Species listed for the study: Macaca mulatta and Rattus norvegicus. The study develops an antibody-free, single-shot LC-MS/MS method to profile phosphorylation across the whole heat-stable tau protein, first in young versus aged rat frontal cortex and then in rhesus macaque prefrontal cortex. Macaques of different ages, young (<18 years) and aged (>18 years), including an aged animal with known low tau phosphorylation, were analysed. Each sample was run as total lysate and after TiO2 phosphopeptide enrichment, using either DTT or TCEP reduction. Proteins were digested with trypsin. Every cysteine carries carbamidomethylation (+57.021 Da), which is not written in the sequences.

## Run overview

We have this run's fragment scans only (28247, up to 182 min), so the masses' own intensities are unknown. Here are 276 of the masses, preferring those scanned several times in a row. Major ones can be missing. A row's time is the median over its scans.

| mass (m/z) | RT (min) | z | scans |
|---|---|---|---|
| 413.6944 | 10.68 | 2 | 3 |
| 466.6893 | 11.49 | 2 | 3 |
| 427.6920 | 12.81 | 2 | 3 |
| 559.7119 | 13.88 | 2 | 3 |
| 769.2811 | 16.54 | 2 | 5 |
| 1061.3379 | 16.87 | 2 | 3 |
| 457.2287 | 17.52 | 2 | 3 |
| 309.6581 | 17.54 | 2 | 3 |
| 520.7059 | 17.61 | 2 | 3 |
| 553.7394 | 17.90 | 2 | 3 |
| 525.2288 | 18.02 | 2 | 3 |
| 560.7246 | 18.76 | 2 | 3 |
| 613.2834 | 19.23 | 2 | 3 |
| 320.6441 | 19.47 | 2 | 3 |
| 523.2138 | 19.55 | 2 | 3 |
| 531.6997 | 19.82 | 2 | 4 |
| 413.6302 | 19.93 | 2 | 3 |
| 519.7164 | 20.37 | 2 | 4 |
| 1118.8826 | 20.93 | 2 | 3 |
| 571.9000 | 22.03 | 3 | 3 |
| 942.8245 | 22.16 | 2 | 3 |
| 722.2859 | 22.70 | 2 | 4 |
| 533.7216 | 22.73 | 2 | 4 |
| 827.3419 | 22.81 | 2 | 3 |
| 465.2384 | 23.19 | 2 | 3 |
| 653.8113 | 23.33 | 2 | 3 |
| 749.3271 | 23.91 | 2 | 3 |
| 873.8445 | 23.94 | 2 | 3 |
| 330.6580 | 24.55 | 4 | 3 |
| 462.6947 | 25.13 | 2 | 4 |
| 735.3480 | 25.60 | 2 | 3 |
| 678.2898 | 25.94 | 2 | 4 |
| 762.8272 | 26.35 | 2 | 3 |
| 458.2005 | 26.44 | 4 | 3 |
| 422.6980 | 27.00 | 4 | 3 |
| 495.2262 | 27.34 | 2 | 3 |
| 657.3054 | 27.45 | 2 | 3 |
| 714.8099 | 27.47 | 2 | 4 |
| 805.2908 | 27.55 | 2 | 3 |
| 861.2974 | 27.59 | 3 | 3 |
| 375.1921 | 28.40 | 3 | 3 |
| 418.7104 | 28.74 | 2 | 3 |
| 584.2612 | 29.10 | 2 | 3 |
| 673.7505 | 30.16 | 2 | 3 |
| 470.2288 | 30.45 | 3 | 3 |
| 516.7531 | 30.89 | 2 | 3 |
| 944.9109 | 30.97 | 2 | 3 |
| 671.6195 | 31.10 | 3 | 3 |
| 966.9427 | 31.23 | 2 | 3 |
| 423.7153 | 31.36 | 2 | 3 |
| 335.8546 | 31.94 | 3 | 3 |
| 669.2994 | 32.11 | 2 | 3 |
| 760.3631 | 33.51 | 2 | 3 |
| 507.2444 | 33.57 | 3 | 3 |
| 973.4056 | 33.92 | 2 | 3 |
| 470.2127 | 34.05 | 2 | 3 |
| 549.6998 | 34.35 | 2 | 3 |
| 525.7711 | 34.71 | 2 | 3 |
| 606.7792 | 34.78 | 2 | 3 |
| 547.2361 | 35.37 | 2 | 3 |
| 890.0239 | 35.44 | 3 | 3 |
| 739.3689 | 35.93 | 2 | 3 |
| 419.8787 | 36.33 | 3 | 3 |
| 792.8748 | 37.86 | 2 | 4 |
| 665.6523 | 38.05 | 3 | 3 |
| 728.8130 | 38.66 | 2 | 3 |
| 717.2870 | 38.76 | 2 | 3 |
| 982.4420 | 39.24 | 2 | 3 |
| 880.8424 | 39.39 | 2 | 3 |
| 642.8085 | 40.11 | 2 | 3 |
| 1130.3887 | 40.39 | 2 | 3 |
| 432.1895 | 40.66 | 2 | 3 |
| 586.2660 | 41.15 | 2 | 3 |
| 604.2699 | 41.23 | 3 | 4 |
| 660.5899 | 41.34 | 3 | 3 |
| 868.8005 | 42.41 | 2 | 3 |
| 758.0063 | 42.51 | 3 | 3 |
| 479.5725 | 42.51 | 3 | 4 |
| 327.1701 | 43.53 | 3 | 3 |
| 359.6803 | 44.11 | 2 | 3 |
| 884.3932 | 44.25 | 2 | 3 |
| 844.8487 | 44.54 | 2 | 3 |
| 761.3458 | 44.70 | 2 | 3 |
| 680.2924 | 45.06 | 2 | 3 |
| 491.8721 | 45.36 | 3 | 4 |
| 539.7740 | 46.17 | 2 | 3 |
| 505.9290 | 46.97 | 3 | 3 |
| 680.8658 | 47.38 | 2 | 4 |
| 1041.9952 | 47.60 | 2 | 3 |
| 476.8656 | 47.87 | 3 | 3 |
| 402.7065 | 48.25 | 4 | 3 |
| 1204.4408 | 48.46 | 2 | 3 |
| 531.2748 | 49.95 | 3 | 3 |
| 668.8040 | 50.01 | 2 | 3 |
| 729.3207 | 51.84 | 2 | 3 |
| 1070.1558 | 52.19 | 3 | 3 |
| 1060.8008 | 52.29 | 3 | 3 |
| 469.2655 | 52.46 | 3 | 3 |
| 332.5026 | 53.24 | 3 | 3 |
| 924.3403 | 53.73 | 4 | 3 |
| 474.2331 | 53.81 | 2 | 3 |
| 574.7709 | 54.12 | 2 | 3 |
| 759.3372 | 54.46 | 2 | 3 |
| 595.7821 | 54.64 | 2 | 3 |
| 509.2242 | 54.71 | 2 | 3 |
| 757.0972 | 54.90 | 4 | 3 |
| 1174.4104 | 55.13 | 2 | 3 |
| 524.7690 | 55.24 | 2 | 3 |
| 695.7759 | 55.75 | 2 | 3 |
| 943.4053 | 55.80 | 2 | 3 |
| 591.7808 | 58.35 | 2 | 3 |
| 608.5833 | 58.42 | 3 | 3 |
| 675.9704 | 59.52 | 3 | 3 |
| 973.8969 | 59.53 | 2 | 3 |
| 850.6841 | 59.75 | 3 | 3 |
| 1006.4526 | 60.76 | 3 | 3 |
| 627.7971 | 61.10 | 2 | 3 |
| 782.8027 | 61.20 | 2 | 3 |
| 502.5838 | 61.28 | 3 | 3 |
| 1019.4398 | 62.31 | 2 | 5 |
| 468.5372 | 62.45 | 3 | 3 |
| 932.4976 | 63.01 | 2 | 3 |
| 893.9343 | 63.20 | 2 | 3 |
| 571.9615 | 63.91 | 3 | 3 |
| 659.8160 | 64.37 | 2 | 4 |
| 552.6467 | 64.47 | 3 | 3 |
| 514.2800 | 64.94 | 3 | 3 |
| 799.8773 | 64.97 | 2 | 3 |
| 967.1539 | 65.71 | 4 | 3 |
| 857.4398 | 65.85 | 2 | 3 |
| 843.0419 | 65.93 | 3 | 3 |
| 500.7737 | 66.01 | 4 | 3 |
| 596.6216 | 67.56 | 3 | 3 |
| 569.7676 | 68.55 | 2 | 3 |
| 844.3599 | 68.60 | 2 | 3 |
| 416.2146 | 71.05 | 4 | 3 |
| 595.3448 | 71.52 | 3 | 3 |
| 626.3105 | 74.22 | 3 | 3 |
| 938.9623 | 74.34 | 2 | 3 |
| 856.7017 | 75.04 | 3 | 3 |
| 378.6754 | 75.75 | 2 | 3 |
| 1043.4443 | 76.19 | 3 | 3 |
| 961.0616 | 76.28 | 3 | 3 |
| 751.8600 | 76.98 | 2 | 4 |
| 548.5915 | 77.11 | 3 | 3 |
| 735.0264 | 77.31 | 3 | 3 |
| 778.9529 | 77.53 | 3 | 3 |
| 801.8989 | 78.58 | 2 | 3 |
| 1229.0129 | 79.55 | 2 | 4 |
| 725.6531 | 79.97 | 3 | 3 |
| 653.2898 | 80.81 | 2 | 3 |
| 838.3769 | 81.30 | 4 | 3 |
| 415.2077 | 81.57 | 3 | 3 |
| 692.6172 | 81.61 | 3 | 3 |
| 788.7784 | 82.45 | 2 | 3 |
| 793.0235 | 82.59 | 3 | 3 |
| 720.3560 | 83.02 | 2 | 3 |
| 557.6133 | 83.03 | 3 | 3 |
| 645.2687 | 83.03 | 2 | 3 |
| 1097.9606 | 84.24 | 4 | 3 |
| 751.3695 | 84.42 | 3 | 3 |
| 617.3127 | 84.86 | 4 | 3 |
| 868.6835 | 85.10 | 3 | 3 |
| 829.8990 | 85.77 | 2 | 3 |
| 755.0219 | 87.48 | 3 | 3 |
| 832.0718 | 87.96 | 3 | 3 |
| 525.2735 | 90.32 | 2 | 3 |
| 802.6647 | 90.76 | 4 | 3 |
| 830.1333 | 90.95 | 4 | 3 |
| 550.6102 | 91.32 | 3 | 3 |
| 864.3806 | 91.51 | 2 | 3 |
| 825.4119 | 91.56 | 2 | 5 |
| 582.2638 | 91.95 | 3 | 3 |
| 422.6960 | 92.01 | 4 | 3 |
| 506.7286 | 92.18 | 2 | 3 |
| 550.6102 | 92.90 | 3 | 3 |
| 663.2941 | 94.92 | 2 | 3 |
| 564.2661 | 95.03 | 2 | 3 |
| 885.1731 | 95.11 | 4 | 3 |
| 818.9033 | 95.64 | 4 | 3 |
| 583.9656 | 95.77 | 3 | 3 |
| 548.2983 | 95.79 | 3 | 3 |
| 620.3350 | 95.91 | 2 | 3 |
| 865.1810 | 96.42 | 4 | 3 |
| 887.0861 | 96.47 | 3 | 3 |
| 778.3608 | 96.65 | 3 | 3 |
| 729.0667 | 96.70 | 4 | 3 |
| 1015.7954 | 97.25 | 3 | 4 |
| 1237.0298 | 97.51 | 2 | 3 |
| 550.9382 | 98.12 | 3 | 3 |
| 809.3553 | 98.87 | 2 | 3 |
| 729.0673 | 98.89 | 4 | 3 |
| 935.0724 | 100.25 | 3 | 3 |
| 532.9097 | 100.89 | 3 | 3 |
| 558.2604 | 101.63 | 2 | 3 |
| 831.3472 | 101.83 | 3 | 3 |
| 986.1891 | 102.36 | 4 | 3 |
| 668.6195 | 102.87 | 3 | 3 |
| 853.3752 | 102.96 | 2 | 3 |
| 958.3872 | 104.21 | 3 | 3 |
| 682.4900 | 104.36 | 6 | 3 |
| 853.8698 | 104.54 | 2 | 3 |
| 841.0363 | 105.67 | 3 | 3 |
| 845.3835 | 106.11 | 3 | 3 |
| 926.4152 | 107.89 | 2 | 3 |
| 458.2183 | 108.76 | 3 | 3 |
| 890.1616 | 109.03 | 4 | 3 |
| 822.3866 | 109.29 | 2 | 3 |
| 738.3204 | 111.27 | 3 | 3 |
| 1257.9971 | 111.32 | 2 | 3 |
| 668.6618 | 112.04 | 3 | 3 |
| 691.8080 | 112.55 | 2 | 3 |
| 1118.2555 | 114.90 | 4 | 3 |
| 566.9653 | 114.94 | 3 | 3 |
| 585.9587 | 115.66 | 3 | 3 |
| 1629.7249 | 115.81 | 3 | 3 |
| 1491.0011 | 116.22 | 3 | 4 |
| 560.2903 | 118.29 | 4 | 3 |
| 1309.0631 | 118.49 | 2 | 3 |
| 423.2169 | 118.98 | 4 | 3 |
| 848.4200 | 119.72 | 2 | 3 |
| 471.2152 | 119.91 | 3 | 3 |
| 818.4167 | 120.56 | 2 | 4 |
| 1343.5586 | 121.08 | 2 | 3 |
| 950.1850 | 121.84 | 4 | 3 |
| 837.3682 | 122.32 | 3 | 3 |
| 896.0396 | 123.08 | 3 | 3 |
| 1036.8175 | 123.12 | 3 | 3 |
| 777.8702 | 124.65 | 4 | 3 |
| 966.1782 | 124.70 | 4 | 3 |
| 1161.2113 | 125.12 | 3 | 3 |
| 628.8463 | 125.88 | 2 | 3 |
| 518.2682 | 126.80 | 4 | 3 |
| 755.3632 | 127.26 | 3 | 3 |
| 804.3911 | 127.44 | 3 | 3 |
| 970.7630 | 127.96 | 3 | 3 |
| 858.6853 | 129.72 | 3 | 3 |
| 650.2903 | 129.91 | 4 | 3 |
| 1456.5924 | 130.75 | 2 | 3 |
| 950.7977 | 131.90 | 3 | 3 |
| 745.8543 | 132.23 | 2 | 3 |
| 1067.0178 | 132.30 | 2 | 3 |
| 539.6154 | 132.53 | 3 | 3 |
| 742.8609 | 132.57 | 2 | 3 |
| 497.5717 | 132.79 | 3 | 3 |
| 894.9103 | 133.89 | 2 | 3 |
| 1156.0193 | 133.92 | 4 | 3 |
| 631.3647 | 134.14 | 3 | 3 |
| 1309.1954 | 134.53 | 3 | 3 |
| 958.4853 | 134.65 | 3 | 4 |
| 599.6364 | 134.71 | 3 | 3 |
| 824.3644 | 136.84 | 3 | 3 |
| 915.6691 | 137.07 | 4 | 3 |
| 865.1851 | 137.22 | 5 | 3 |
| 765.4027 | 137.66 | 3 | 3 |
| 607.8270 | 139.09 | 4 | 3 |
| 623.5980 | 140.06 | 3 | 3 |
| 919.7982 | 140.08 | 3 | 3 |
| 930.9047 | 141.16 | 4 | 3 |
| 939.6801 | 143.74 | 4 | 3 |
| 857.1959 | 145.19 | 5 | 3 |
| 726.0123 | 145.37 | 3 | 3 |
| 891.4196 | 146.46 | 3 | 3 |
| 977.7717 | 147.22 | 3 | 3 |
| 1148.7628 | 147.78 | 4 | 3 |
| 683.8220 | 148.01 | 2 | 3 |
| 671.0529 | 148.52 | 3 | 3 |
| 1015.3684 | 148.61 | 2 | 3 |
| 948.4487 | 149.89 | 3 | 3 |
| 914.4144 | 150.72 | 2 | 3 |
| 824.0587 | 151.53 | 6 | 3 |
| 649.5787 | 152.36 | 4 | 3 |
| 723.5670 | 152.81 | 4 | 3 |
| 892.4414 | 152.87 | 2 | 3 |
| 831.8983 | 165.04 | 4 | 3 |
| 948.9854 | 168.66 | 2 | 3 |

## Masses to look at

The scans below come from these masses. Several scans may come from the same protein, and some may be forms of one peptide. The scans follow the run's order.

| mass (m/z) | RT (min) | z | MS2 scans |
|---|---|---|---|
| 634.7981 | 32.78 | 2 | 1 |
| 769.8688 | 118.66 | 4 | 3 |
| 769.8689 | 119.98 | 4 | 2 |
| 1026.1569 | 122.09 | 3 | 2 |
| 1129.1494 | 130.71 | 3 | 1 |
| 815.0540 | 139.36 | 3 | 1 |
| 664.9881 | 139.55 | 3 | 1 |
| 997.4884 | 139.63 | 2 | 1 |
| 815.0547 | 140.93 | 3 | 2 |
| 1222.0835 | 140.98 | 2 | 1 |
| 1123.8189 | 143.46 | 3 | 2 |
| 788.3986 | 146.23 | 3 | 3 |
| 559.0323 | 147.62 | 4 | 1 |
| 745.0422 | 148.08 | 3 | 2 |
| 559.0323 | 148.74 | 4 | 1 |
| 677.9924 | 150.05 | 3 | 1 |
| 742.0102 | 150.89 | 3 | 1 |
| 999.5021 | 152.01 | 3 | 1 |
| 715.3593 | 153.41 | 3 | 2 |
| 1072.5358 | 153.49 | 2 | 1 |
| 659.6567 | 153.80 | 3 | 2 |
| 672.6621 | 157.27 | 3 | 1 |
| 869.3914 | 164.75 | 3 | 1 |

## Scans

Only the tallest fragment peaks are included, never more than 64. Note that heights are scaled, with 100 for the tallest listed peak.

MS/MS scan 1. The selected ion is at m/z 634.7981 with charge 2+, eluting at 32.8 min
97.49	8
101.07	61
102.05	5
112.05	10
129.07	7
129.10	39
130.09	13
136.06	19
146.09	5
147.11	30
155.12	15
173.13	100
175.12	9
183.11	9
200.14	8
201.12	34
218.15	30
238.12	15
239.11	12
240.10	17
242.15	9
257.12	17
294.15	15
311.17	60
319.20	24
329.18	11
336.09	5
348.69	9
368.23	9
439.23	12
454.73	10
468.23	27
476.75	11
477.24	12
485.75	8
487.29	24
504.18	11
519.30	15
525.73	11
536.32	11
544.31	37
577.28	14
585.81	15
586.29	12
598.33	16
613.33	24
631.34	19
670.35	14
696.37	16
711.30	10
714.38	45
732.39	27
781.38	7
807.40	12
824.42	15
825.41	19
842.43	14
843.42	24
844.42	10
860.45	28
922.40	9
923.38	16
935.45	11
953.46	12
Plausible peptides:
1. SLQQTS[Phospho]GPATAK | 0.80
2. S[Phospho]LQQTSGPATAK | 0.20
The peaks do not settle the modification site.
From: Microtubule-associated protein (EGK_04746, G7N8T0)
Peak assignments, taking the likeliest candidate: 101.07 is Imm-Q, 129.10 is y1-H2O, 130.09 is y1-NH3, 147.11 is y1, 173.13 is a2, 183.11 is b2-H2O, 200.14 is y2-H2O, 201.12 is b2, 218.15 is y2, 242.15 is int LQ, 257.12 is int QQ, 311.17 is b3-H2O, 319.20 is y3, 329.18 is b3, 439.23 is b4-H2O, 485.75 is y10-H3PO4^2, 487.29 is y5, 525.73 is y10-H2O^2, 544.31 is y6, 585.81 is precursor-H3PO4^2, 613.33 is y7-H3PO4, 711.30 is y7, 714.38 is y8-H3PO4, 781.38 is b8-H3PO4, 842.43 is y9-H3PO4, 922.40 is y9-H2O, 923.38 is y9-NH3, 953.46 is b10-H3PO4

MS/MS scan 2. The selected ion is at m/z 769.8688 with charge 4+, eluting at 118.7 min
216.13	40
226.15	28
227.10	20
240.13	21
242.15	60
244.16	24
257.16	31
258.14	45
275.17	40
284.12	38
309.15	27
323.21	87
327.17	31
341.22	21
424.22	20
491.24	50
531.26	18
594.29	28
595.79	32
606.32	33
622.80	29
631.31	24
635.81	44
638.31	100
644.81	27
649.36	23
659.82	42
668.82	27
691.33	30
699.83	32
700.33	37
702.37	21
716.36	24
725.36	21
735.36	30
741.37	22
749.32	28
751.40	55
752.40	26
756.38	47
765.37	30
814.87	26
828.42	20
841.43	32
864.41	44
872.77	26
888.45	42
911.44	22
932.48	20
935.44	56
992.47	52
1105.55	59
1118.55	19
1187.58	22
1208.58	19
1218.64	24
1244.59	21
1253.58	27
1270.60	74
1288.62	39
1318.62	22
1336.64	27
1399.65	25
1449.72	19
Plausible peptides:
1. ESKPPKPADEEAGIIQTS[Phospho]TEHIFSEQK | 0.80
2. ESKPPKPADEEAGIIQTST[Phospho]EHIFSEQK | 0.05
The peaks do not settle the modification site.
From: Microtubule-associated protein (EGK_04746, G7N8T0)
Peak assignments, taking the likeliest candidate: 216.13 is int SK, 226.15 is int KP, 242.15 is int IQ, 257.16 is y2-H2O, 258.14 is y2-NH3, 275.17 is y2, 284.12 is int PAD, 323.21 is int KPP, 327.17 is b3-H2O, 424.22 is b4-H2O, 491.24 is y4, 531.26 is b10-H2O^2, 594.29 is y10-H3PO4^2, 595.79 is b11-H2O^2, 606.32 is int PPKPAD, 631.31 is b12-H2O^2, 638.31 is y5, 644.81 is y11-H3PO4^2, 649.36 is b6-H2O, 659.82 is b13-H2O^2, 668.82 is b13^2, 716.36 is b14-H2O^2, 725.36 is b14^2, 749.32 is y12-NH3^2, 751.40 is y6, 765.37 is precursor-H2O^4, 888.45 is y7, 911.44 is y24^3, 932.48 is b9-H2O, 1118.55 is y9, 1187.58 is y10-H3PO4, 1208.58 is b11, 1288.62 is y11-H3PO4, 1318.62 is b13-H2O, 1336.64 is b13, 1449.72 is b14

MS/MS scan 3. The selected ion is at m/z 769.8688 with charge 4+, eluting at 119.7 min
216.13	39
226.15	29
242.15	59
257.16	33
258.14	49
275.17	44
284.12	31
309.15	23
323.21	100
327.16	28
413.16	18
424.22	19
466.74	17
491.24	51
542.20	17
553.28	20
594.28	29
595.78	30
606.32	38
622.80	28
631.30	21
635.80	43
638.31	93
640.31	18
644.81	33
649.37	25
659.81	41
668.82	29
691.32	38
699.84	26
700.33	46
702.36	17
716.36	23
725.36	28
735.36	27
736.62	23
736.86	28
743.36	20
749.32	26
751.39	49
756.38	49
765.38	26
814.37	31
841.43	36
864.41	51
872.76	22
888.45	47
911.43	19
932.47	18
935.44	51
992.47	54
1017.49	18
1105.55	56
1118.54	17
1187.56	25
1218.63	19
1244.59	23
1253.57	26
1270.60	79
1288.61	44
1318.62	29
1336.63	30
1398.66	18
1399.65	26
Plausible peptides:
1. ESKPPKPADEEAGIIQTS[Phospho]TEHIFSEQK | 0.95
From: Microtubule-associated protein (EGK_04746, G7N8T0)
Peak assignments: 216.13 is int SK, 226.15 is int KP, 242.15 is int IQ, 257.16 is y2-H2O, 258.14 is y2-NH3, 275.17 is y2, 284.12 is int PAD, 323.21 is int KPP, 327.16 is b3-H2O, 413.16 is int PADE, 424.22 is b4-H2O, 466.74 is b9-H2O^2, 491.24 is y4, 542.20 is int PADEE, 594.28 is y10-H3PO4^2, 595.78 is b11-H2O^2, 606.32 is int PPKPAD, 631.30 is b12-H2O^2, 638.31 is y5, 640.31 is b12^2, 644.81 is y11-H3PO4^2, 649.37 is b6-H2O, 659.81 is b13-H2O^2, 668.82 is b13^2, 716.36 is b14-H2O^2, 725.36 is b14^2, 749.32 is y12-NH3^2, 751.39 is y6, 765.38 is y13-H3PO4^2, 814.37 is y13^2, 888.45 is y7, 911.43 is y24^3, 1017.49 is y8, 1118.54 is y9, 1187.56 is y10-H3PO4, 1288.61 is y11-H3PO4, 1318.62 is b13-H2O, 1336.63 is b13

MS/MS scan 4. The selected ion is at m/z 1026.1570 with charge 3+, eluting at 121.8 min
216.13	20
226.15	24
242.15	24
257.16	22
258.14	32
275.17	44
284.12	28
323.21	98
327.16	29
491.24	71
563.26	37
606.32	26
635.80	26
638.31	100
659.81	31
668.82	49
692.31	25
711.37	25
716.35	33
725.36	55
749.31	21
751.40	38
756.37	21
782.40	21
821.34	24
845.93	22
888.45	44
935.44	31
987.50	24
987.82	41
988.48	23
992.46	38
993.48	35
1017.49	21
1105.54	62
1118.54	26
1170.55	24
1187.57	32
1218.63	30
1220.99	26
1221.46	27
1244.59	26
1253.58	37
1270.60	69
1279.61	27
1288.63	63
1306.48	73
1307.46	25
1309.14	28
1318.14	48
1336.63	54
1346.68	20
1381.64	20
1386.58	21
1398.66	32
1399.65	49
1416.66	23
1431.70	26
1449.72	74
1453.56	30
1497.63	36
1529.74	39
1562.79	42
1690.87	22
The same neutral mass as scan 3, in a different charge state, but 2 min later. Shared peaks include scan 3's b14^2, y2, y4, y5, y6, y7, y8 and y9.
Plausible peptides:
1. ESKPPKPADEEAGIIQTS[Phospho]TEHIFSEQK | 0.90
From: Microtubule-associated protein (EGK_04746, G7N8T0)
Peak assignments: 216.13 is int SK, 226.15 is int KP, 242.15 is int IQ, 257.16 is y2-H2O, 258.14 is y2-NH3, 275.17 is y2, 284.12 is int PAD, 323.21 is int KPP, 327.16 is b3-H2O, 491.24 is y4, 606.32 is int PPKPAD, 638.31 is y5, 659.81 is b13-H2O^2, 668.82 is b13^2, 716.35 is b14-H2O^2, 725.36 is b14^2, 749.31 is y12-NH3^2, 751.40 is y6, 845.93 is b16^2, 888.45 is y7, 993.48 is precursor-H3PO4^3, 1017.49 is y8, 1118.54 is y9, 1187.57 is y10-H3PO4, 1244.59 is b23-H3PO4^2, 1279.61 is b12, 1336.63 is b13, 1386.58 is y11, 1416.66 is y12-H3PO4, 1431.70 is b14-H2O, 1449.72 is b14, 1497.63 is y12-NH3, 1529.74 is y13-H3PO4, 1562.79 is b15, 1690.87 is b16

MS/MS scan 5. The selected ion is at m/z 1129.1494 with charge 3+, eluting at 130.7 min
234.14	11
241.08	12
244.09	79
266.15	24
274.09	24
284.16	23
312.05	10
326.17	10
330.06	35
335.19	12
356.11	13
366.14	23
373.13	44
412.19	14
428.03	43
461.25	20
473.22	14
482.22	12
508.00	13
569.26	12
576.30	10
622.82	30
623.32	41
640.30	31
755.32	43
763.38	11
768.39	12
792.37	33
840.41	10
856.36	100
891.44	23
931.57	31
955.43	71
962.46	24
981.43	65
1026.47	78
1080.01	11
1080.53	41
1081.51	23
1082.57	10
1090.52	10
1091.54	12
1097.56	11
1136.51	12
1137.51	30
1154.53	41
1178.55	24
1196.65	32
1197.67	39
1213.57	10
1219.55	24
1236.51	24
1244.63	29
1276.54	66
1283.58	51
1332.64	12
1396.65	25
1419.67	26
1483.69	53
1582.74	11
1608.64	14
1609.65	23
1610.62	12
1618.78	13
Plausible peptides:
1. DQEPTTDM[Oxidation]S[Phospho]KQDSFPVSLEQAVTDSAM[Oxidation]TSK | 0.30
2. DQEPTTDM[Oxidation]SKQDS[Phospho]FPVSLEQAVTDSAM[Oxidation]TSK | 0.30
3. DQEPTT[Phospho]DM[Oxidation]SKQDSFPVSLEQAVTDSAM[Oxidation]TSK | 0.20
4. DQEPT[Phospho]TDM[Oxidation]SKQDSFPVSLEQAVTDSAM[Oxidation]TSK | 0.15
The peaks do not settle the modification site.
From: Microtubule-associated protein (EGK_04746, G7N8T0)
Peak assignments, taking the likeliest candidate: 234.14 is y2, 244.09 is b2, 266.15 is int PVS-H2O, 284.16 is int PVS, 335.19 is y3, 356.11 is b3-NH3, 373.13 is b3, 482.22 is y4, 569.26 is y11-NH3^2, 640.30 is y6, 755.32 is y7, 792.37 is y8-CH4SO, 840.41 is y16^2, 856.36 is y8, 891.44 is y9-CH4SO, 955.43 is y9, 1026.47 is y10, 1090.52 is y11-CH4SO, 1136.51 is y11-H2O, 1137.51 is y11-NH3, 1154.53 is y11, 1283.58 is y12, 1396.65 is y13, 1483.69 is y14, 1582.74 is y15, 1608.64 is b14-H3PO4, 1609.65 is b14-H3PO4 iso1

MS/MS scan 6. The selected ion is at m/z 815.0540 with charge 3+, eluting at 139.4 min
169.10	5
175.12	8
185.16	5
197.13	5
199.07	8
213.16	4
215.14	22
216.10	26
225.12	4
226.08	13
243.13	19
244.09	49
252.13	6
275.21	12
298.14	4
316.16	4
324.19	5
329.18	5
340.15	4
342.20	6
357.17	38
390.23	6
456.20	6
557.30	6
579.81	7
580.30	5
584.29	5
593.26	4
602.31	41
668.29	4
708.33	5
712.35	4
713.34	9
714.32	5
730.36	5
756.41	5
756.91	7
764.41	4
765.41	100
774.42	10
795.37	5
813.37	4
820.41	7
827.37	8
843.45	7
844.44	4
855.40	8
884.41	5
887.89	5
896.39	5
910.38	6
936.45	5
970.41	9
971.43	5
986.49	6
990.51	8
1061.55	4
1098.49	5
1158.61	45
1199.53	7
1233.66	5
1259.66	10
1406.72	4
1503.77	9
Plausible peptides:
1. NEIVTDTS[Phospho]PFTPAFLQPDDKK | 0.80
2. NEIVT[Phospho]DTSPFTPAFLQPDDKK | 0.10
3. NEIVTDT[Phospho]SPFTPAFLQPDDKK | 0.10
The peaks do not settle the modification site.
From: Microtubule-associated protein (EGK_04746, G7N8T0)
Peak assignments, taking the likeliest candidate: 169.10 is int PA, 185.16 is int IV-CO, 213.16 is int IV, 215.14 is int EI-CO, 216.10 is a2, 225.12 is int EI-H2O, 226.08 is b2-H2O, 243.13 is int EI, 244.09 is b2, 275.21 is y2, 316.16 is int PAF, 324.19 is int EIV-H2O, 329.18 is a3, 340.15 is b3-NH3, 342.20 is int EIV, 357.17 is b3, 390.23 is y3, 557.30 is int PAFLQ, 579.81 is y10^2, 584.29 is y5-H2O, 602.31 is y5, 712.35 is y6-H2O, 713.34 is y6-NH3, 730.36 is y6, 827.37 is y14-NH3^2, 843.45 is y7, 990.51 is y8, 1061.55 is y9, 1158.61 is y10, 1259.66 is y11, 1406.72 is y12, 1503.77 is y13

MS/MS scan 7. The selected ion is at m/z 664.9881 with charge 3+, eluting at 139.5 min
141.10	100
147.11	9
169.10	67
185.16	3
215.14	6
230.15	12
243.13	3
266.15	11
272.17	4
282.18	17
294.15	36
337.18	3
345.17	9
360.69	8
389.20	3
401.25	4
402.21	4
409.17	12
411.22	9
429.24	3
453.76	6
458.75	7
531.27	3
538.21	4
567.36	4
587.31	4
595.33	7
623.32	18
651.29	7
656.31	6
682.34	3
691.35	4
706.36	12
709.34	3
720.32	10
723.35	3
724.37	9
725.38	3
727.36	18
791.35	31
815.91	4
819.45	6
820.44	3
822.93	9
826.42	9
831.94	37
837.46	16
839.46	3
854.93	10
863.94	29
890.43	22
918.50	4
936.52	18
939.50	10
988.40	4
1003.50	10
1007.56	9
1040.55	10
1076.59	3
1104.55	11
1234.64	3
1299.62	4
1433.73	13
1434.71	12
Plausible peptides:
1. APPALFGHTLVAS[Phospho]LEDM[Oxidation]K | 0.99
From: Microtubule-associated protein (EGK_04746, G7N8T0)
Peak assignments: 141.10 is a2, 147.11 is y1, 169.10 is b2, 215.14 is int TL, 230.15 is y2-CH4SO, 243.13 is int LE, 266.15 is b3, 282.18 is int PAL, 294.15 is y2, 337.18 is b4, 345.17 is y3-CH4SO, 409.17 is y3, 429.24 is int PALF, 538.21 is y4, 623.32 is int PALFGH, 651.29 is y5, 720.32 is y6-H3PO4, 723.35 is y13-H3PO4^2, 791.35 is y7-H3PO4, 863.94 is y16-H3PO4^2, 890.43 is y8-H3PO4, 988.40 is y8, 1003.50 is y9-H3PO4, 1104.55 is y10-H3PO4

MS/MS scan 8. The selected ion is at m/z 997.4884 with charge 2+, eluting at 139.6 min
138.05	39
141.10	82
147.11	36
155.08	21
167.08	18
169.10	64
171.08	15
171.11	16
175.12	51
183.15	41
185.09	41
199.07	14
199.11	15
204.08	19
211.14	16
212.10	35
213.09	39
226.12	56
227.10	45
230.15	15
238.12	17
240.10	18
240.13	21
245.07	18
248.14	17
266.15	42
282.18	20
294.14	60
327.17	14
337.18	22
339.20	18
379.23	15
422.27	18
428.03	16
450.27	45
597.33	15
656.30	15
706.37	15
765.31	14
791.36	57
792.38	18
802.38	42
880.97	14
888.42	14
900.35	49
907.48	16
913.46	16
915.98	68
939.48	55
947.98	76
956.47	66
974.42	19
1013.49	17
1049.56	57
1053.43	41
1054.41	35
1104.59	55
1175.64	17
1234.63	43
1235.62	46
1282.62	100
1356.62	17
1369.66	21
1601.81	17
Plausible peptides:
1. APPALFGHTLVAS[Phospho]LEDM[Oxidation]K via the M+1 peak | 0.60
2. APPALFGHT[Phospho]LVASLEDM[Oxidation]K via the M+1 peak | 0.10
The peaks do not settle the modification site.
From: Microtubule-associated protein (EGK_04746, G7N8T0), if the peptide is right
Peak assignments, taking the likeliest candidate: 141.10 is a2, 147.11 is y1, 169.10 is b2, 230.15 is y2-CH4SO, 248.14 is b3-H2O, 266.15 is b3, 282.18 is int PAL, 294.14 is y2, 337.18 is b4, 379.23 is int PPAL, 422.27 is a5, 450.27 is b5, 597.33 is b6, 791.36 is y7-H3PO4, 947.98 is precursor-H3PO4^2, 1175.64 is b12, 1601.81 is b16-H3PO4

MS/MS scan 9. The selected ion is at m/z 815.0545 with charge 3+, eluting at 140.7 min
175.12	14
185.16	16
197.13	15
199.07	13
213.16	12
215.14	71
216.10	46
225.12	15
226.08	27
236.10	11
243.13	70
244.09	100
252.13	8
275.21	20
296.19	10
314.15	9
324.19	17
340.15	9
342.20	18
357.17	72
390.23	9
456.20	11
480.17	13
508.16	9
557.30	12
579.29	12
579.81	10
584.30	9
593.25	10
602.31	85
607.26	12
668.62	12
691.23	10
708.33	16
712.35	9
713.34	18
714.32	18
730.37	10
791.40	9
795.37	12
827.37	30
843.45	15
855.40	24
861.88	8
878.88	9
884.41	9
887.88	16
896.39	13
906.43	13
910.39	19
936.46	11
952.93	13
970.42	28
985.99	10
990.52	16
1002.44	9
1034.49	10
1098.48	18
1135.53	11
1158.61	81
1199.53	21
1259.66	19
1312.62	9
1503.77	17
Plausible peptides:
1. NEIVTDTS[Phospho]PFTPAFLQPDDKK | 0.80
2. NEIVT[Phospho]DTSPFTPAFLQPDDKK | 0.10
3. NEIVTDT[Phospho]SPFTPAFLQPDDKK | 0.05
The peaks do not settle the modification site.
From: Microtubule-associated protein (EGK_04746, G7N8T0)
Peak assignments, taking the likeliest candidate: 185.16 is int IV-CO, 213.16 is int IV, 215.14 is int EI-CO, 216.10 is a2, 225.12 is int EI-H2O, 226.08 is b2-H2O, 243.13 is int EI, 244.09 is b2, 275.21 is y2, 324.19 is int EIV-H2O, 340.15 is b3-NH3, 342.20 is int EIV, 357.17 is b3, 390.23 is y3, 557.30 is int PAFLQ, 579.81 is y10^2, 584.30 is y5-H2O, 602.31 is y5, 712.35 is y6-H2O, 713.34 is y6-NH3, 730.37 is y6, 827.37 is y14-NH3^2, 843.45 is y7, 990.52 is y8, 1158.61 is y10, 1259.66 is y11, 1503.77 is y13

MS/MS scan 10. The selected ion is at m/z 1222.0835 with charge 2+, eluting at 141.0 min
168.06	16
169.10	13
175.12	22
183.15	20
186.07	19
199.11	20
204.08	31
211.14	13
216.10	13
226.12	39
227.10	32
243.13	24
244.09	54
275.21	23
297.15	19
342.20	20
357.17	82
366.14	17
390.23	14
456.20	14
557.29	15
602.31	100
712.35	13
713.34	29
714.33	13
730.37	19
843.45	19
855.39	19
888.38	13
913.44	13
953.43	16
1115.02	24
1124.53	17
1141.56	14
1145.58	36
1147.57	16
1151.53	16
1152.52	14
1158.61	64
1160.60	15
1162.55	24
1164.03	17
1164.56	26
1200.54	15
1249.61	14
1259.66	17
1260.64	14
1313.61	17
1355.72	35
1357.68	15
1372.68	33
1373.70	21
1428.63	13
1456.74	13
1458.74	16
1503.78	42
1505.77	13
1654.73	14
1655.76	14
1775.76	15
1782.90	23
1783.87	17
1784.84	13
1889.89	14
Plausible peptides:
1. NEIVTDTS[Phospho]PFTPAFLQPDDKK | 0.70
2. NEIVTDT[Phospho]SPFTPAFLQPDDKK | 0.10
3. NEIVT[Phospho]DTSPFTPAFLQPDDKK | 0.10
The peaks do not settle the modification site.
From: Microtubule-associated protein (EGK_04746, G7N8T0)
Peak assignments, taking the likeliest candidate: 216.10 is a2, 244.09 is b2, 275.21 is y2, 342.20 is int EIV, 357.17 is b3, 390.23 is y3, 557.29 is b5, 602.31 is y5, 712.35 is y6-H2O, 713.34 is y6-NH3, 730.37 is y6, 843.45 is y7, 1158.61 is y10, 1259.66 is y11, 1503.78 is y13, 1889.89 is y17-H3PO4

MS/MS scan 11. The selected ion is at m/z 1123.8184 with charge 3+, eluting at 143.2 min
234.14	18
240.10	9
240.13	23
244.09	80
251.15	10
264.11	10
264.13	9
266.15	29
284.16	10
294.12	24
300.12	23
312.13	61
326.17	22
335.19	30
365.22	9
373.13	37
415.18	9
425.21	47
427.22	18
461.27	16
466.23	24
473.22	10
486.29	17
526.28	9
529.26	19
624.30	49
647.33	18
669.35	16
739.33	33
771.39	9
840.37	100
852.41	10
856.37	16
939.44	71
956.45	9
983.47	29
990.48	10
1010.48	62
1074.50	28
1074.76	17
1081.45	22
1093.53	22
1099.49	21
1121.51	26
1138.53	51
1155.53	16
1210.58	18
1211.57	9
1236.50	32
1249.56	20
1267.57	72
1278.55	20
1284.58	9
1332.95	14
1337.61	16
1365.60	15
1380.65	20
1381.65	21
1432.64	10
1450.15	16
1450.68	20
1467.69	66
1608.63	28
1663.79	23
Plausible peptides:
1. DQEPTTDM[Oxidation]SKQDS[Phospho]FPVSLEQAVTDSAMTSK | 0.30
2. DQEPTTDM[Oxidation]S[Phospho]KQDSFPVSLEQAVTDSAMTSK | 0.30
3. DQEPTT[Phospho]DM[Oxidation]SKQDSFPVSLEQAVTDSAMTSK | 0.20
4. DQEPT[Phospho]TDM[Oxidation]SKQDSFPVSLEQAVTDSAMTSK | 0.15
The peaks do not settle the modification site.
From: Microtubule-associated protein (EGK_04746, G7N8T0)
Peak assignments, taking the likeliest candidate: 234.14 is y2, 244.09 is b2, 266.15 is int PVS-H2O, 284.16 is int PVS, 335.19 is y3, 373.13 is b3, 415.18 is int PTTD, 466.23 is y4, 526.28 is int PVSLE, 624.30 is y6, 739.33 is y7, 840.37 is y8, 939.44 is y9, 1010.48 is y10, 1121.51 is y11-NH3, 1138.53 is y11, 1249.56 is y12-H2O, 1267.57 is y12, 1380.65 is y13, 1381.65 is y13 iso1, 1450.15 is y27-H3PO4^2, 1467.69 is y14, 1608.63 is b14-H3PO4

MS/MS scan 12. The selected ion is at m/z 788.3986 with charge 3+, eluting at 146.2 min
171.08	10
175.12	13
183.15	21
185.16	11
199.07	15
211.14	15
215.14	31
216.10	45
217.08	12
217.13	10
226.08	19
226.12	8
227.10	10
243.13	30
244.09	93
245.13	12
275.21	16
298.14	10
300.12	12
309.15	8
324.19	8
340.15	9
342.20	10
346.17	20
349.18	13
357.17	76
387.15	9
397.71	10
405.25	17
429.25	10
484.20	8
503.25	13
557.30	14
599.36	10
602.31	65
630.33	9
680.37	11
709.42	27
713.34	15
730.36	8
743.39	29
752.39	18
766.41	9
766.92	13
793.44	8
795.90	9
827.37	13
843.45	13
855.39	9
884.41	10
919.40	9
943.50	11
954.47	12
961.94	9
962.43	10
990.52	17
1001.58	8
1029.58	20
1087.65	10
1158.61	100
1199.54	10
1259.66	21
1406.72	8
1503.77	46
Plausible peptides:
1. NEIVTDTSPFTPAFLQPDDKK | 0.99
From: Microtubule-associated protein (EGK_04746, G7N8T0)
Peak assignments: 199.07 is int TD-H2O, 215.14 is int EI-CO, 216.10 is a2, 217.08 is int TD, 217.13 is int PF-CO, 226.08 is b2-H2O, 226.12 is int QP, 243.13 is int EI, 244.09 is b2, 245.13 is int PF, 275.21 is y2, 324.19 is int EIV-H2O, 340.15 is b3-NH3, 342.20 is int EIV, 346.17 is int PFT, 357.17 is b3, 429.25 is int PAFL, 557.30 is int PAFLQ, 602.31 is y5, 630.33 is y11^2, 713.34 is y6-NH3, 730.36 is y6, 743.39 is y13-H2O^2, 752.39 is y13^2, 795.90 is y14^2, 843.45 is y7, 954.47 is y17^2, 990.52 is y8, 1158.61 is y10, 1259.66 is y11, 1406.72 is y12, 1503.77 is y13

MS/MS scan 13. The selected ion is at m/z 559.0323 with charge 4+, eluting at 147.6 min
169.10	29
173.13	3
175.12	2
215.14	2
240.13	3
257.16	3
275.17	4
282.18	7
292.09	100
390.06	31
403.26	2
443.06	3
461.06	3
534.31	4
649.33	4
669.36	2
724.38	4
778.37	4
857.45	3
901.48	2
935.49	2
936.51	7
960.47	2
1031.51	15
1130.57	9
Compared with scan 7, this peptide measures about 240.16 Da heavier. The peaks in common include scan 7's b2. Moved by the same mass: scan 7's y2 to 534.31 (y4 here), y3 to 649.33 (y5 here), y4 to 778.37 (y6 here).
Plausible peptides:
1. APPALFGHTLVAS[Phospho]LEDMKQK | 0.98
From: Microtubule-associated protein (EGK_04746, G7N8T0)
Peak assignments: 169.10 is b2, 257.16 is y2-H2O, 275.17 is y2, 282.18 is int PAL, 403.26 is y3, 534.31 is y4, 649.33 is y5, 778.37 is y6, 935.49 is y17-H3PO4^2, 960.47 is y8-H3PO4, 1031.51 is y9-H3PO4, 1130.57 is y10-H3PO4

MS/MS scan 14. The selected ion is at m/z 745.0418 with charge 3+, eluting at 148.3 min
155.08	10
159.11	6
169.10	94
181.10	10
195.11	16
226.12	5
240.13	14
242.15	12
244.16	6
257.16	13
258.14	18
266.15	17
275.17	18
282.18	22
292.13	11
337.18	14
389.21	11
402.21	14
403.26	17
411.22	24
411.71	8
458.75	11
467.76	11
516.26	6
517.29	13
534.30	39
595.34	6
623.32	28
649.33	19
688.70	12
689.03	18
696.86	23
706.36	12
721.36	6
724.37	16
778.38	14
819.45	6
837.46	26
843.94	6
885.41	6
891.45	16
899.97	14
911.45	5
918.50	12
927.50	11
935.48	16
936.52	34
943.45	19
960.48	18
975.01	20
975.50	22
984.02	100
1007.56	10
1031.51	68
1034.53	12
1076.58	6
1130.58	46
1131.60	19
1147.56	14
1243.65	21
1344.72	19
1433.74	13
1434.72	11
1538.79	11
Same neutral mass as scan 13, at another charge. Recurring here: that scan's b2, y2, y3, y4, y5 and y6.
Plausible peptides:
1. APPALFGHTLVAS[Phospho]LEDMKQK | 0.99
From: Microtubule-associated protein (EGK_04746, G7N8T0)
Peak assignments: 169.10 is b2, 195.11 is int PP, 257.16 is y2-H2O, 258.14 is y2-NH3, 266.15 is b3, 275.17 is y2, 282.18 is int PAL, 337.18 is b4, 403.26 is y3, 516.26 is y9-H3PO4^2, 534.30 is y4, 623.32 is int PALFGH, 649.33 is y5, 721.36 is y19^3, 778.38 is y6, 891.45 is y7, 899.97 is y16-H3PO4^2, 935.48 is y17-H3PO4^2, 960.48 is y8-H3PO4, 984.02 is y18-H3PO4^2, 1031.51 is y9-H3PO4, 1130.58 is y10-H3PO4, 1243.65 is y11-H3PO4, 1344.72 is y12-H3PO4, 1538.79 is y14-H3PO4

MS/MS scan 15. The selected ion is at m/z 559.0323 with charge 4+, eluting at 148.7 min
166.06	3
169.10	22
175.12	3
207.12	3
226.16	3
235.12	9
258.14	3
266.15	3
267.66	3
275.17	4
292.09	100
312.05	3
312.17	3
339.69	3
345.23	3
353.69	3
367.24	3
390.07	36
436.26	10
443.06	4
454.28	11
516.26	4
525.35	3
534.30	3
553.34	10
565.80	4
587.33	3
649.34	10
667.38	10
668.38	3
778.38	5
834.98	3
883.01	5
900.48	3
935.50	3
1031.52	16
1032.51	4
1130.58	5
The same precursor as scan 13. The peaks in common include scan 13's b2, y2, y4, y5 and y6.
Plausible peptides:
1. APPALFGHTLVAS[Phospho]LEDMKQK | 0.90
From: Microtubule-associated protein (EGK_04746, G7N8T0)
Peak assignments: 169.10 is b2, 258.14 is y2-NH3, 266.15 is b3, 267.66 is y4^2, 275.17 is y2, 516.26 is y9-H3PO4^2, 534.30 is y4, 565.80 is y10-H3PO4^2, 649.34 is y5, 778.38 is y6, 935.50 is y17-H3PO4^2, 1031.52 is y9-H3PO4, 1130.58 is y10-H3PO4

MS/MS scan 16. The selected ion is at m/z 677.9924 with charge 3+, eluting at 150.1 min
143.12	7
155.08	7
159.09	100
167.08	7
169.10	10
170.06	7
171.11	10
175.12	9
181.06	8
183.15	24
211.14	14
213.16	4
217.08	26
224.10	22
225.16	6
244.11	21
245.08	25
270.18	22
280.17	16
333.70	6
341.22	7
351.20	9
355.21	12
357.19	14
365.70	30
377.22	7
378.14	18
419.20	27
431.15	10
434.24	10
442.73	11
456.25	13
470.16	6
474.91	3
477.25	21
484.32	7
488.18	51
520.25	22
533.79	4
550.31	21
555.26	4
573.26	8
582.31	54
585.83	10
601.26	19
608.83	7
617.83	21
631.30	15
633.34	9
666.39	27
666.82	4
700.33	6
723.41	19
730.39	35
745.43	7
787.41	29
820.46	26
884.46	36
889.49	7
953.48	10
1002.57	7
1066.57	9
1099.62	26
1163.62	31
Plausible peptides:
1. DEWGLVAPIS[Phospho]PGPLTPM[Oxidation]R | 0.99
From: Microtubule-associated protein (EGK_04746, G7N8T0)
Peak assignments: 143.12 is int GL-CO, 155.08 is int PG, 159.09 is Imm-W, 169.10 is int AP, 171.11 is int GL, 175.12 is y1, 183.15 is int PI-CO, 211.14 is int PI, 213.16 is int LV, 217.08 is a2, 244.11 is int WG, 245.08 is b2, 270.18 is int GLV, 333.70 is y6-CH4SO^2, 341.22 is int GLVA, 355.21 is y3-CH4SO, 357.19 is int WGL, 365.70 is y6^2, 378.14 is int PIS[Phospho], 419.20 is y3, 431.15 is b3, 442.73 is y8^2, 456.25 is y4-CH4SO, 470.16 is b4-H2O, 477.25 is y9-H3PO4^2, 488.18 is b4, 520.25 is y4, 533.79 is y10-H3PO4^2, 573.26 is a5, 582.31 is y11-H3PO4^2, 601.26 is b5, 617.83 is y12-H3PO4^2, 631.30 is y11^2, 633.34 is y5, 666.39 is y6-CH4SO, 666.82 is y12^2, 700.33 is b6, 723.41 is y7-CH4SO, 730.39 is y6, 787.41 is y7, 820.46 is y8-CH4SO, 884.46 is y8, 953.48 is y9-H3PO4, 1066.57 is y10-H3PO4, 1163.62 is y11-H3PO4

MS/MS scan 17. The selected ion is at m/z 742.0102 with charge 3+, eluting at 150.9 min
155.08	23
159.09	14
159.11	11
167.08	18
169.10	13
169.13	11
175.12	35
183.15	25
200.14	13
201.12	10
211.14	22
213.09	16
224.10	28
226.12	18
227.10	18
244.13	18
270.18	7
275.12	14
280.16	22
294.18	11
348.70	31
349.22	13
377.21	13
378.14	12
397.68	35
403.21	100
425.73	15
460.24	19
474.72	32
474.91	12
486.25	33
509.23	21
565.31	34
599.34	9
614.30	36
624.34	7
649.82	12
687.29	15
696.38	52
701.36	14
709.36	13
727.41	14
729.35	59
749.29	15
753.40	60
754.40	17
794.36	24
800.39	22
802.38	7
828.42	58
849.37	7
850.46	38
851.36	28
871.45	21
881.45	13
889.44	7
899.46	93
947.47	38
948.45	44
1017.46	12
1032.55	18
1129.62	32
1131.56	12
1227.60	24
Plausible peptides:
1. KDEWGLVAPIS[Phospho]PGPLT[Phospho]PMR | 0.90
From: Microtubule-associated protein (EGK_04746, G7N8T0)
Peak assignments: 155.08 is int PG, 159.09 is Imm-W, 169.10 is int AP, 175.12 is y1, 183.15 is int PI-CO, 211.14 is int PI, 226.12 is b2-H2O, 227.10 is b2-NH3, 244.13 is b2, 270.18 is int GLV, 348.70 is y6-H3PO4^2, 378.14 is int PIS[Phospho], 397.68 is y6^2, 403.21 is y3, 425.73 is y8-H3PO4^2, 474.72 is y8^2, 486.25 is y4-H3PO4, 509.23 is y9-H3PO4^2, 614.30 is y11-H3PO4^2, 649.82 is y12-H3PO4^2, 696.38 is y6-H3PO4, 701.36 is a6, 729.35 is b6, 753.40 is y7-H3PO4, 794.36 is y6, 828.42 is b7, 850.46 is y8-H3PO4, 881.45 is b8-H2O, 899.46 is b8, 1017.46 is y9-H3PO4, 1227.60 is y11-H3PO4

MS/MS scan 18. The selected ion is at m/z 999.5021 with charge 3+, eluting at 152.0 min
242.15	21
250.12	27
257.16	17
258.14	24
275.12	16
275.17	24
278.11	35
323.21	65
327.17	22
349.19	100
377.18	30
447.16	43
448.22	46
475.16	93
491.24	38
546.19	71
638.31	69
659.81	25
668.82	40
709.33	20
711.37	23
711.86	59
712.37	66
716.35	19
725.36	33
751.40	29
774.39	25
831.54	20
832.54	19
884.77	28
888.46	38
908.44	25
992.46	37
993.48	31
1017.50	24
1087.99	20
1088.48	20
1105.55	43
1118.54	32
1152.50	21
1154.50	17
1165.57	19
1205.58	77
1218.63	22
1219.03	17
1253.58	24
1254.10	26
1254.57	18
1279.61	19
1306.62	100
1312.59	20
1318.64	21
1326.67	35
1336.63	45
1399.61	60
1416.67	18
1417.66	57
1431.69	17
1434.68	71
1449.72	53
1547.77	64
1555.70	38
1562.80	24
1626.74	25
Against scan 3, this peptide measures about 79.96 Da lighter. Recurring here: that scan's b14^2, y2, y4, y5, y6, y7, y8 and y9. Shifted by that mass, divided by the ion's charge: that scan's y13^2 to 774.39, y24^3 to 884.77.
Plausible peptides:
1. ESKPPKPADEEAGIIQTSTEHIFSEQK | 0.99
From: Microtubule-associated protein (EGK_04746, G7N8T0)
Peak assignments: 242.15 is int IQ, 257.16 is y2-H2O, 258.14 is y2-NH3, 275.17 is y2, 323.21 is int KPP, 327.17 is b3-H2O, 491.24 is y4, 638.31 is y5, 659.81 is b13-H2O^2, 668.82 is b13^2, 709.33 is y12-NH3^2, 716.35 is b14-H2O^2, 725.36 is b14^2, 751.40 is y6, 774.39 is y13^2, 884.77 is y24^3, 888.46 is y7, 993.48 is precursor-H2O^3, 1017.50 is y8, 1118.54 is y9, 1165.57 is y21^2, 1205.58 is y10, 1279.61 is b12, 1306.62 is y11, 1318.64 is b13-H2O, 1326.67 is y24^2, 1336.63 is b13, 1416.67 is y12-H2O, 1417.66 is y12-NH3, 1431.69 is b14-H2O, 1434.68 is y12, 1449.72 is b14, 1547.77 is y13, 1562.80 is b15

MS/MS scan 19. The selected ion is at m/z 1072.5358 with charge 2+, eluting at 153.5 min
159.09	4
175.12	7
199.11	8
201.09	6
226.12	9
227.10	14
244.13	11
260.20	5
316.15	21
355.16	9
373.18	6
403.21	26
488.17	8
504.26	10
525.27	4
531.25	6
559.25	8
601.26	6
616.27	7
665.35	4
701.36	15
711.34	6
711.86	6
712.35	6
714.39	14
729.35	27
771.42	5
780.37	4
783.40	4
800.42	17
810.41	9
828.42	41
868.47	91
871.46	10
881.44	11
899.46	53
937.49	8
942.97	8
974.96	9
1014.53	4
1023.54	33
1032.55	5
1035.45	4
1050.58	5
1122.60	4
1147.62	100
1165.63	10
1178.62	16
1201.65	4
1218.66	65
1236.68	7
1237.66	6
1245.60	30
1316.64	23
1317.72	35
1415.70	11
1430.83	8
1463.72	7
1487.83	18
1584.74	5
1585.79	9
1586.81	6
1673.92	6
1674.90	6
Compared with scan 17, this peptide measures about 79.95 Da lighter. The peaks in common include scan 17's b2, b6, b7, b8, y1 and y3. Shifted by that mass: scan 17's y6 to 714.39.
Plausible peptides:
1. KDEWGLVAPIS[Phospho]PGPLTPMR | 0.99
From: Microtubule-associated protein (EGK_04746, G7N8T0)
Peak assignments: 159.09 is Imm-W, 175.12 is y1, 199.11 is int TP, 226.12 is b2-H2O, 227.10 is b2-NH3, 244.13 is b2, 355.16 is b3-H2O, 403.21 is y3, 488.17 is int DEWG, 504.26 is y4, 531.25 is a4, 559.25 is b4, 616.27 is b5, 701.36 is a6, 711.34 is b6-H2O, 714.39 is y6, 729.35 is b6, 771.42 is y7, 810.41 is b7-H2O, 828.42 is b7, 868.47 is y8, 871.46 is a8, 881.44 is b8-H2O, 899.46 is b8, 937.49 is y9-H3PO4, 1023.54 is precursor-H3PO4^2, 1035.45 is y9, 1050.58 is y10-H3PO4, 1147.62 is y11-H3PO4, 1178.62 is b11-H3PO4, 1218.66 is y12-H3PO4, 1245.60 is y11, 1316.64 is y12, 1317.72 is y13-H3PO4, 1415.70 is y13, 1487.83 is y15-H3PO4, 1673.92 is y16-H3PO4

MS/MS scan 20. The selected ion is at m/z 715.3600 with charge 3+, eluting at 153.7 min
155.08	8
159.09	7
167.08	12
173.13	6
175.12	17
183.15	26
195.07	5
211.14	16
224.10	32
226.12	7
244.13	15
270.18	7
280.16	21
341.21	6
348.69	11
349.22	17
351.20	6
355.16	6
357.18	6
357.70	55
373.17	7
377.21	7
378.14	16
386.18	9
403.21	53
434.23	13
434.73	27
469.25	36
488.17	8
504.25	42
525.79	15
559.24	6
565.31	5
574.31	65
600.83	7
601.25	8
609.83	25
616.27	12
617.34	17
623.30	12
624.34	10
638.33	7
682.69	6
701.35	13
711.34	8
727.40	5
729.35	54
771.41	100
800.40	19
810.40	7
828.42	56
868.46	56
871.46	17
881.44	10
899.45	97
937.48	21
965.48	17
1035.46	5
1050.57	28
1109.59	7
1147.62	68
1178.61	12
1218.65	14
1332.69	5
Same neutral mass as scan 19, at another charge and at about the same time. Shared peaks include scan 19's b7, b8, y1, y3, y4, y7, y8 and y9.
Plausible peptides:
1. KDEWGLVAPIS[Phospho]PGPLTPMR | 0.99
From: Microtubule-associated protein (EGK_04746, G7N8T0)
Peak assignments: 155.08 is int PG, 159.09 is Imm-W, 175.12 is y1, 183.15 is int PI-CO, 211.14 is int PI, 226.12 is b2-H2O, 244.13 is b2, 270.18 is int GLV, 341.21 is int GLVA, 348.69 is y6-H2O^2, 355.16 is b3-H2O, 357.70 is y6^2, 373.17 is b3, 378.14 is int PIS[Phospho], 386.18 is y3-NH3, 403.21 is y3, 434.73 is y8^2, 469.25 is y9-H3PO4^2, 488.17 is int DEWG, 504.25 is y4, 525.79 is y10-H3PO4^2, 559.24 is b4, 574.31 is y11-H3PO4^2, 609.83 is y12-H3PO4^2, 616.27 is b5, 617.34 is y5, 623.30 is y11^2, 638.33 is b12-H3PO4^2, 682.69 is precursor-H3PO4^3, 701.35 is a6, 711.34 is b6-H2O, 729.35 is b6, 771.41 is y7, 810.40 is b7-H2O, 828.42 is b7, 868.46 is y8, 871.46 is a8, 881.44 is b8-H2O, 899.45 is b8, 937.48 is y9-H3PO4, 1035.46 is y9, 1050.57 is y10-H3PO4, 1109.59 is b10, 1147.62 is y11-H3PO4, 1178.61 is b11-H3PO4, 1218.65 is y12-H3PO4, 1332.69 is b13-H3PO4

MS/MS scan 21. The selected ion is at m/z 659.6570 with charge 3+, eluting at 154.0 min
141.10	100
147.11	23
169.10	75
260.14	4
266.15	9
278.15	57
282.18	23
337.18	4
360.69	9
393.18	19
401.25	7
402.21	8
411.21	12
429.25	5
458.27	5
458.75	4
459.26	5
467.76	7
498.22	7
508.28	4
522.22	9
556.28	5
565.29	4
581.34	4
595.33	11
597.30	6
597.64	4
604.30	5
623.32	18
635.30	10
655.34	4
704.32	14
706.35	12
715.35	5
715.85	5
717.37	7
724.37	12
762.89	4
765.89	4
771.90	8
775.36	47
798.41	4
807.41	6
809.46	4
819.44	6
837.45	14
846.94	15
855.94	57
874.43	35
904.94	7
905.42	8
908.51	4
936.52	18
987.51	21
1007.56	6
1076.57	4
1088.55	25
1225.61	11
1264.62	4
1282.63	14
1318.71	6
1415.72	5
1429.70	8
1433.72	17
Against scan 7, this peptide measures about 15.99 Da lighter. Shared peaks include that scan's b2, b3, b4 and y1. Shifted by that mass: scan 7's y2 to 278.15, y3 to 393.18, y4 to 522.22, y5 to 635.30.
Plausible peptides:
1. APPALFGHTLVAS[Phospho]LEDMK | 0.99
From: Microtubule-associated protein (EGK_04746, G7N8T0)
Peak assignments: 141.10 is a2, 147.11 is y1, 169.10 is b2, 260.14 is y2-H2O, 266.15 is b3, 278.15 is y2, 282.18 is int PAL, 337.18 is b4, 393.18 is y3, 429.25 is int PALF, 522.22 is y4, 623.32 is int PALFGH, 635.30 is y5, 704.32 is y6-H3PO4, 715.35 is y13-H3PO4^2, 715.85 is y13-H3PO4^2 iso1, 771.90 is y14-H3PO4^2, 775.36 is y7-H3PO4, 807.41 is y15-H3PO4^2, 855.94 is y16-H3PO4^2, 874.43 is y8-H3PO4, 987.51 is y9-H3PO4, 1088.55 is y10-H3PO4, 1225.61 is y11-H3PO4, 1282.63 is y12-H3PO4, 1429.70 is y13-H3PO4

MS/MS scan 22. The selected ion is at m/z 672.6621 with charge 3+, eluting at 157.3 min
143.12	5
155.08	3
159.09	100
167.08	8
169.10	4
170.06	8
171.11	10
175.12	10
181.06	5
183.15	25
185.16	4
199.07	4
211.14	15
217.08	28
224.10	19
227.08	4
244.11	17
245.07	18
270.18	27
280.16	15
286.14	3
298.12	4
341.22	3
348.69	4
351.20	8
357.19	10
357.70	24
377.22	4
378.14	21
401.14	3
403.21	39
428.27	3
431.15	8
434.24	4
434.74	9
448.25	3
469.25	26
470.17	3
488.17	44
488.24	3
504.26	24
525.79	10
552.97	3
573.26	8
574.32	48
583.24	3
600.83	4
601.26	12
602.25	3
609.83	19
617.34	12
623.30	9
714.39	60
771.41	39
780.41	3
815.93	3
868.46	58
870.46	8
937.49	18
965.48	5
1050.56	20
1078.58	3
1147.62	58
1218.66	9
Relative to scan 16, the neutral mass is about 15.99 Da lighter. The peaks in common include that scan's b2, b3, b4, b5 and y1. Shifted by that mass, divided by the ion's charge: scan 16's y3 to 403.21, y4 to 504.26, y5 to 617.34, y6 to 714.39, y6^2 to 357.70.
Plausible peptides:
1. DEWGLVAPIS[Phospho]PGPLTPMR | 0.99
From: Microtubule-associated protein (EGK_04746, G7N8T0)
Peak assignments: 143.12 is int GL-CO, 155.08 is int PG, 159.09 is Imm-W, 169.10 is int AP, 171.11 is int GL, 175.12 is y1, 183.15 is int PI-CO, 211.14 is int PI, 217.08 is a2, 244.11 is int WG, 245.07 is b2, 270.18 is int GLV, 341.22 is int GLVA, 348.69 is y6-H2O^2, 357.19 is int WGL, 357.70 is y6^2, 378.14 is int PIS[Phospho], 403.21 is y3, 431.15 is b3, 434.74 is y8^2, 469.25 is y9-H3PO4^2, 470.17 is b4-H2O, 488.17 is b4, 504.26 is y4, 525.79 is y10-H3PO4^2, 573.26 is a5, 574.32 is y11-H3PO4^2, 583.24 is b5-H2O, 601.26 is b5, 609.83 is y12-H3PO4^2, 617.34 is y5, 623.30 is y11^2, 714.39 is y6, 771.41 is y7, 868.46 is y8, 937.49 is y9-H3PO4, 1050.56 is y10-H3PO4, 1147.62 is y11-H3PO4, 1218.66 is y12-H3PO4

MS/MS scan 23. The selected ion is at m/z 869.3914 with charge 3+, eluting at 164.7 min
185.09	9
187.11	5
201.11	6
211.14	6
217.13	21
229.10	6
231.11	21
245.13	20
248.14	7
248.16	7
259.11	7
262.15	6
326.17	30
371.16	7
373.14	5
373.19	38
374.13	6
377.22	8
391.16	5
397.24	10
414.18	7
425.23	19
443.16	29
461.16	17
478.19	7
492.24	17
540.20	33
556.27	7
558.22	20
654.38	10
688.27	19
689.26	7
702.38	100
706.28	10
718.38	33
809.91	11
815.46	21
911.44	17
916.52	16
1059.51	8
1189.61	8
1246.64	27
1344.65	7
Plausible peptides:
1. QFDSPMPSPFQGGS[Phospho]FTLPLDVMK | 0.95
From: Microtubule-associated protein (EGK_04746, G7N8T0)
Peak assignments: 185.09 is int SP, 201.11 is int PM-CO, 211.14 is int LP, 217.13 is int PF-CO, 229.10 is int PM, 245.13 is int PF, 248.14 is a2, 259.11 is b2-NH3, 326.17 is int PLD, 373.19 is int PFQ, 374.13 is b3-NH3, 377.22 is y3, 391.16 is b3, 425.23 is int PLDV, 461.16 is b4-NH3, 478.19 is b4, 492.24 is y4, 558.22 is b5-NH3, 688.27 is b6-H2O, 689.26 is b6-NH3, 702.38 is y6, 706.28 is b6, 809.91 is y15-H3PO4^2, 815.46 is y7, 916.52 is y8, 1059.51 is y20-H3PO4^2, 1189.61 is y11-H3PO4, 1246.64 is y12-H3PO4, 1344.65 is y12

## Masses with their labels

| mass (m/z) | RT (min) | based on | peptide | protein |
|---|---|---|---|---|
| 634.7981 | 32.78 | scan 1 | SLQQTS[Phospho]GPATAK (site uncertain) | Microtubule-associated protein (G7N8T0) |
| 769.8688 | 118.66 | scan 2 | ESKPPKPADEEAGIIQTS[Phospho]TEHIFSEQK (site uncertain) | Microtubule-associated protein (G7N8T0) |
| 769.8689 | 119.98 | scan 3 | ESKPPKPADEEAGIIQTS[Phospho]TEHIFSEQK | Microtubule-associated protein (G7N8T0) |
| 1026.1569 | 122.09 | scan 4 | ESKPPKPADEEAGIIQTS[Phospho]TEHIFSEQK | Microtubule-associated protein (G7N8T0) |
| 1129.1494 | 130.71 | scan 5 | DQEPTTDM[Oxidation]S[Phospho]KQDSFPVSLEQAVTDSAM[Oxidation]TSK (site uncertain) | Microtubule-associated protein (G7N8T0) |
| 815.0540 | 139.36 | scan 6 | NEIVTDTS[Phospho]PFTPAFLQPDDKK (site uncertain) | Microtubule-associated protein (G7N8T0) |
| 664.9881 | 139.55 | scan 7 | APPALFGHTLVAS[Phospho]LEDM[Oxidation]K | Microtubule-associated protein (G7N8T0) |
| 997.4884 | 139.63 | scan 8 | APPALFGHTLVAS[Phospho]LEDM[Oxidation]K via the M+1 peak (uncertain) | Microtubule-associated protein (G7N8T0), if the peptide is right |
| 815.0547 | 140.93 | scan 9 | NEIVTDTS[Phospho]PFTPAFLQPDDKK (site uncertain) | Microtubule-associated protein (G7N8T0) |
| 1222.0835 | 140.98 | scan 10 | NEIVTDTS[Phospho]PFTPAFLQPDDKK (site uncertain) | Microtubule-associated protein (G7N8T0) |
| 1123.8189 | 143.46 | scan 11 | DQEPTTDM[Oxidation]SKQDS[Phospho]FPVSLEQAVTDSAMTSK (site uncertain) | Microtubule-associated protein (G7N8T0) |
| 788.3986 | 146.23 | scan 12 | NEIVTDTSPFTPAFLQPDDKK | Microtubule-associated protein (G7N8T0) |
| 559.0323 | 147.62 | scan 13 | APPALFGHTLVAS[Phospho]LEDMKQK | Microtubule-associated protein (G7N8T0) |
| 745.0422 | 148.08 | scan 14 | APPALFGHTLVAS[Phospho]LEDMKQK | Microtubule-associated protein (G7N8T0) |
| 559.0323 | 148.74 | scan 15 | APPALFGHTLVAS[Phospho]LEDMKQK | Microtubule-associated protein (G7N8T0) |
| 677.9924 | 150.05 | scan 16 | DEWGLVAPIS[Phospho]PGPLTPM[Oxidation]R | Microtubule-associated protein (G7N8T0) |
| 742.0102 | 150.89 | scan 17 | KDEWGLVAPIS[Phospho]PGPLT[Phospho]PMR | Microtubule-associated protein (G7N8T0) |
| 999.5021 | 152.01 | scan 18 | ESKPPKPADEEAGIIQTSTEHIFSEQK | Microtubule-associated protein (G7N8T0) |
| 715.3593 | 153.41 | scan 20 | KDEWGLVAPIS[Phospho]PGPLTPMR | Microtubule-associated protein (G7N8T0) |
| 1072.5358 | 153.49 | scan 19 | KDEWGLVAPIS[Phospho]PGPLTPMR | Microtubule-associated protein (G7N8T0) |
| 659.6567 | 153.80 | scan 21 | APPALFGHTLVAS[Phospho]LEDMK | Microtubule-associated protein (G7N8T0) |
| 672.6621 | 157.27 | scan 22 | DEWGLVAPIS[Phospho]PGPLTPMR | Microtubule-associated protein (G7N8T0) |
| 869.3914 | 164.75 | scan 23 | QFDSPMPSPFQGGS[Phospho]FTLPLDVMK | Microtubule-associated protein (G7N8T0) |

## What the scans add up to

- Scans 1, 2, 3, 4, 5, 6, 7, 9, 10, 11, 12, 13, 14, 15, 16, 17, 18, 19, 20, 21, 22 and 23: 9 peptides of Microtubule-associated protein (EGK_04746, G7N8T0). These scans cover residues 221-240, 275-293, 308-363 and 459-515 of its 1827 residues. Scan 8 may belong here too.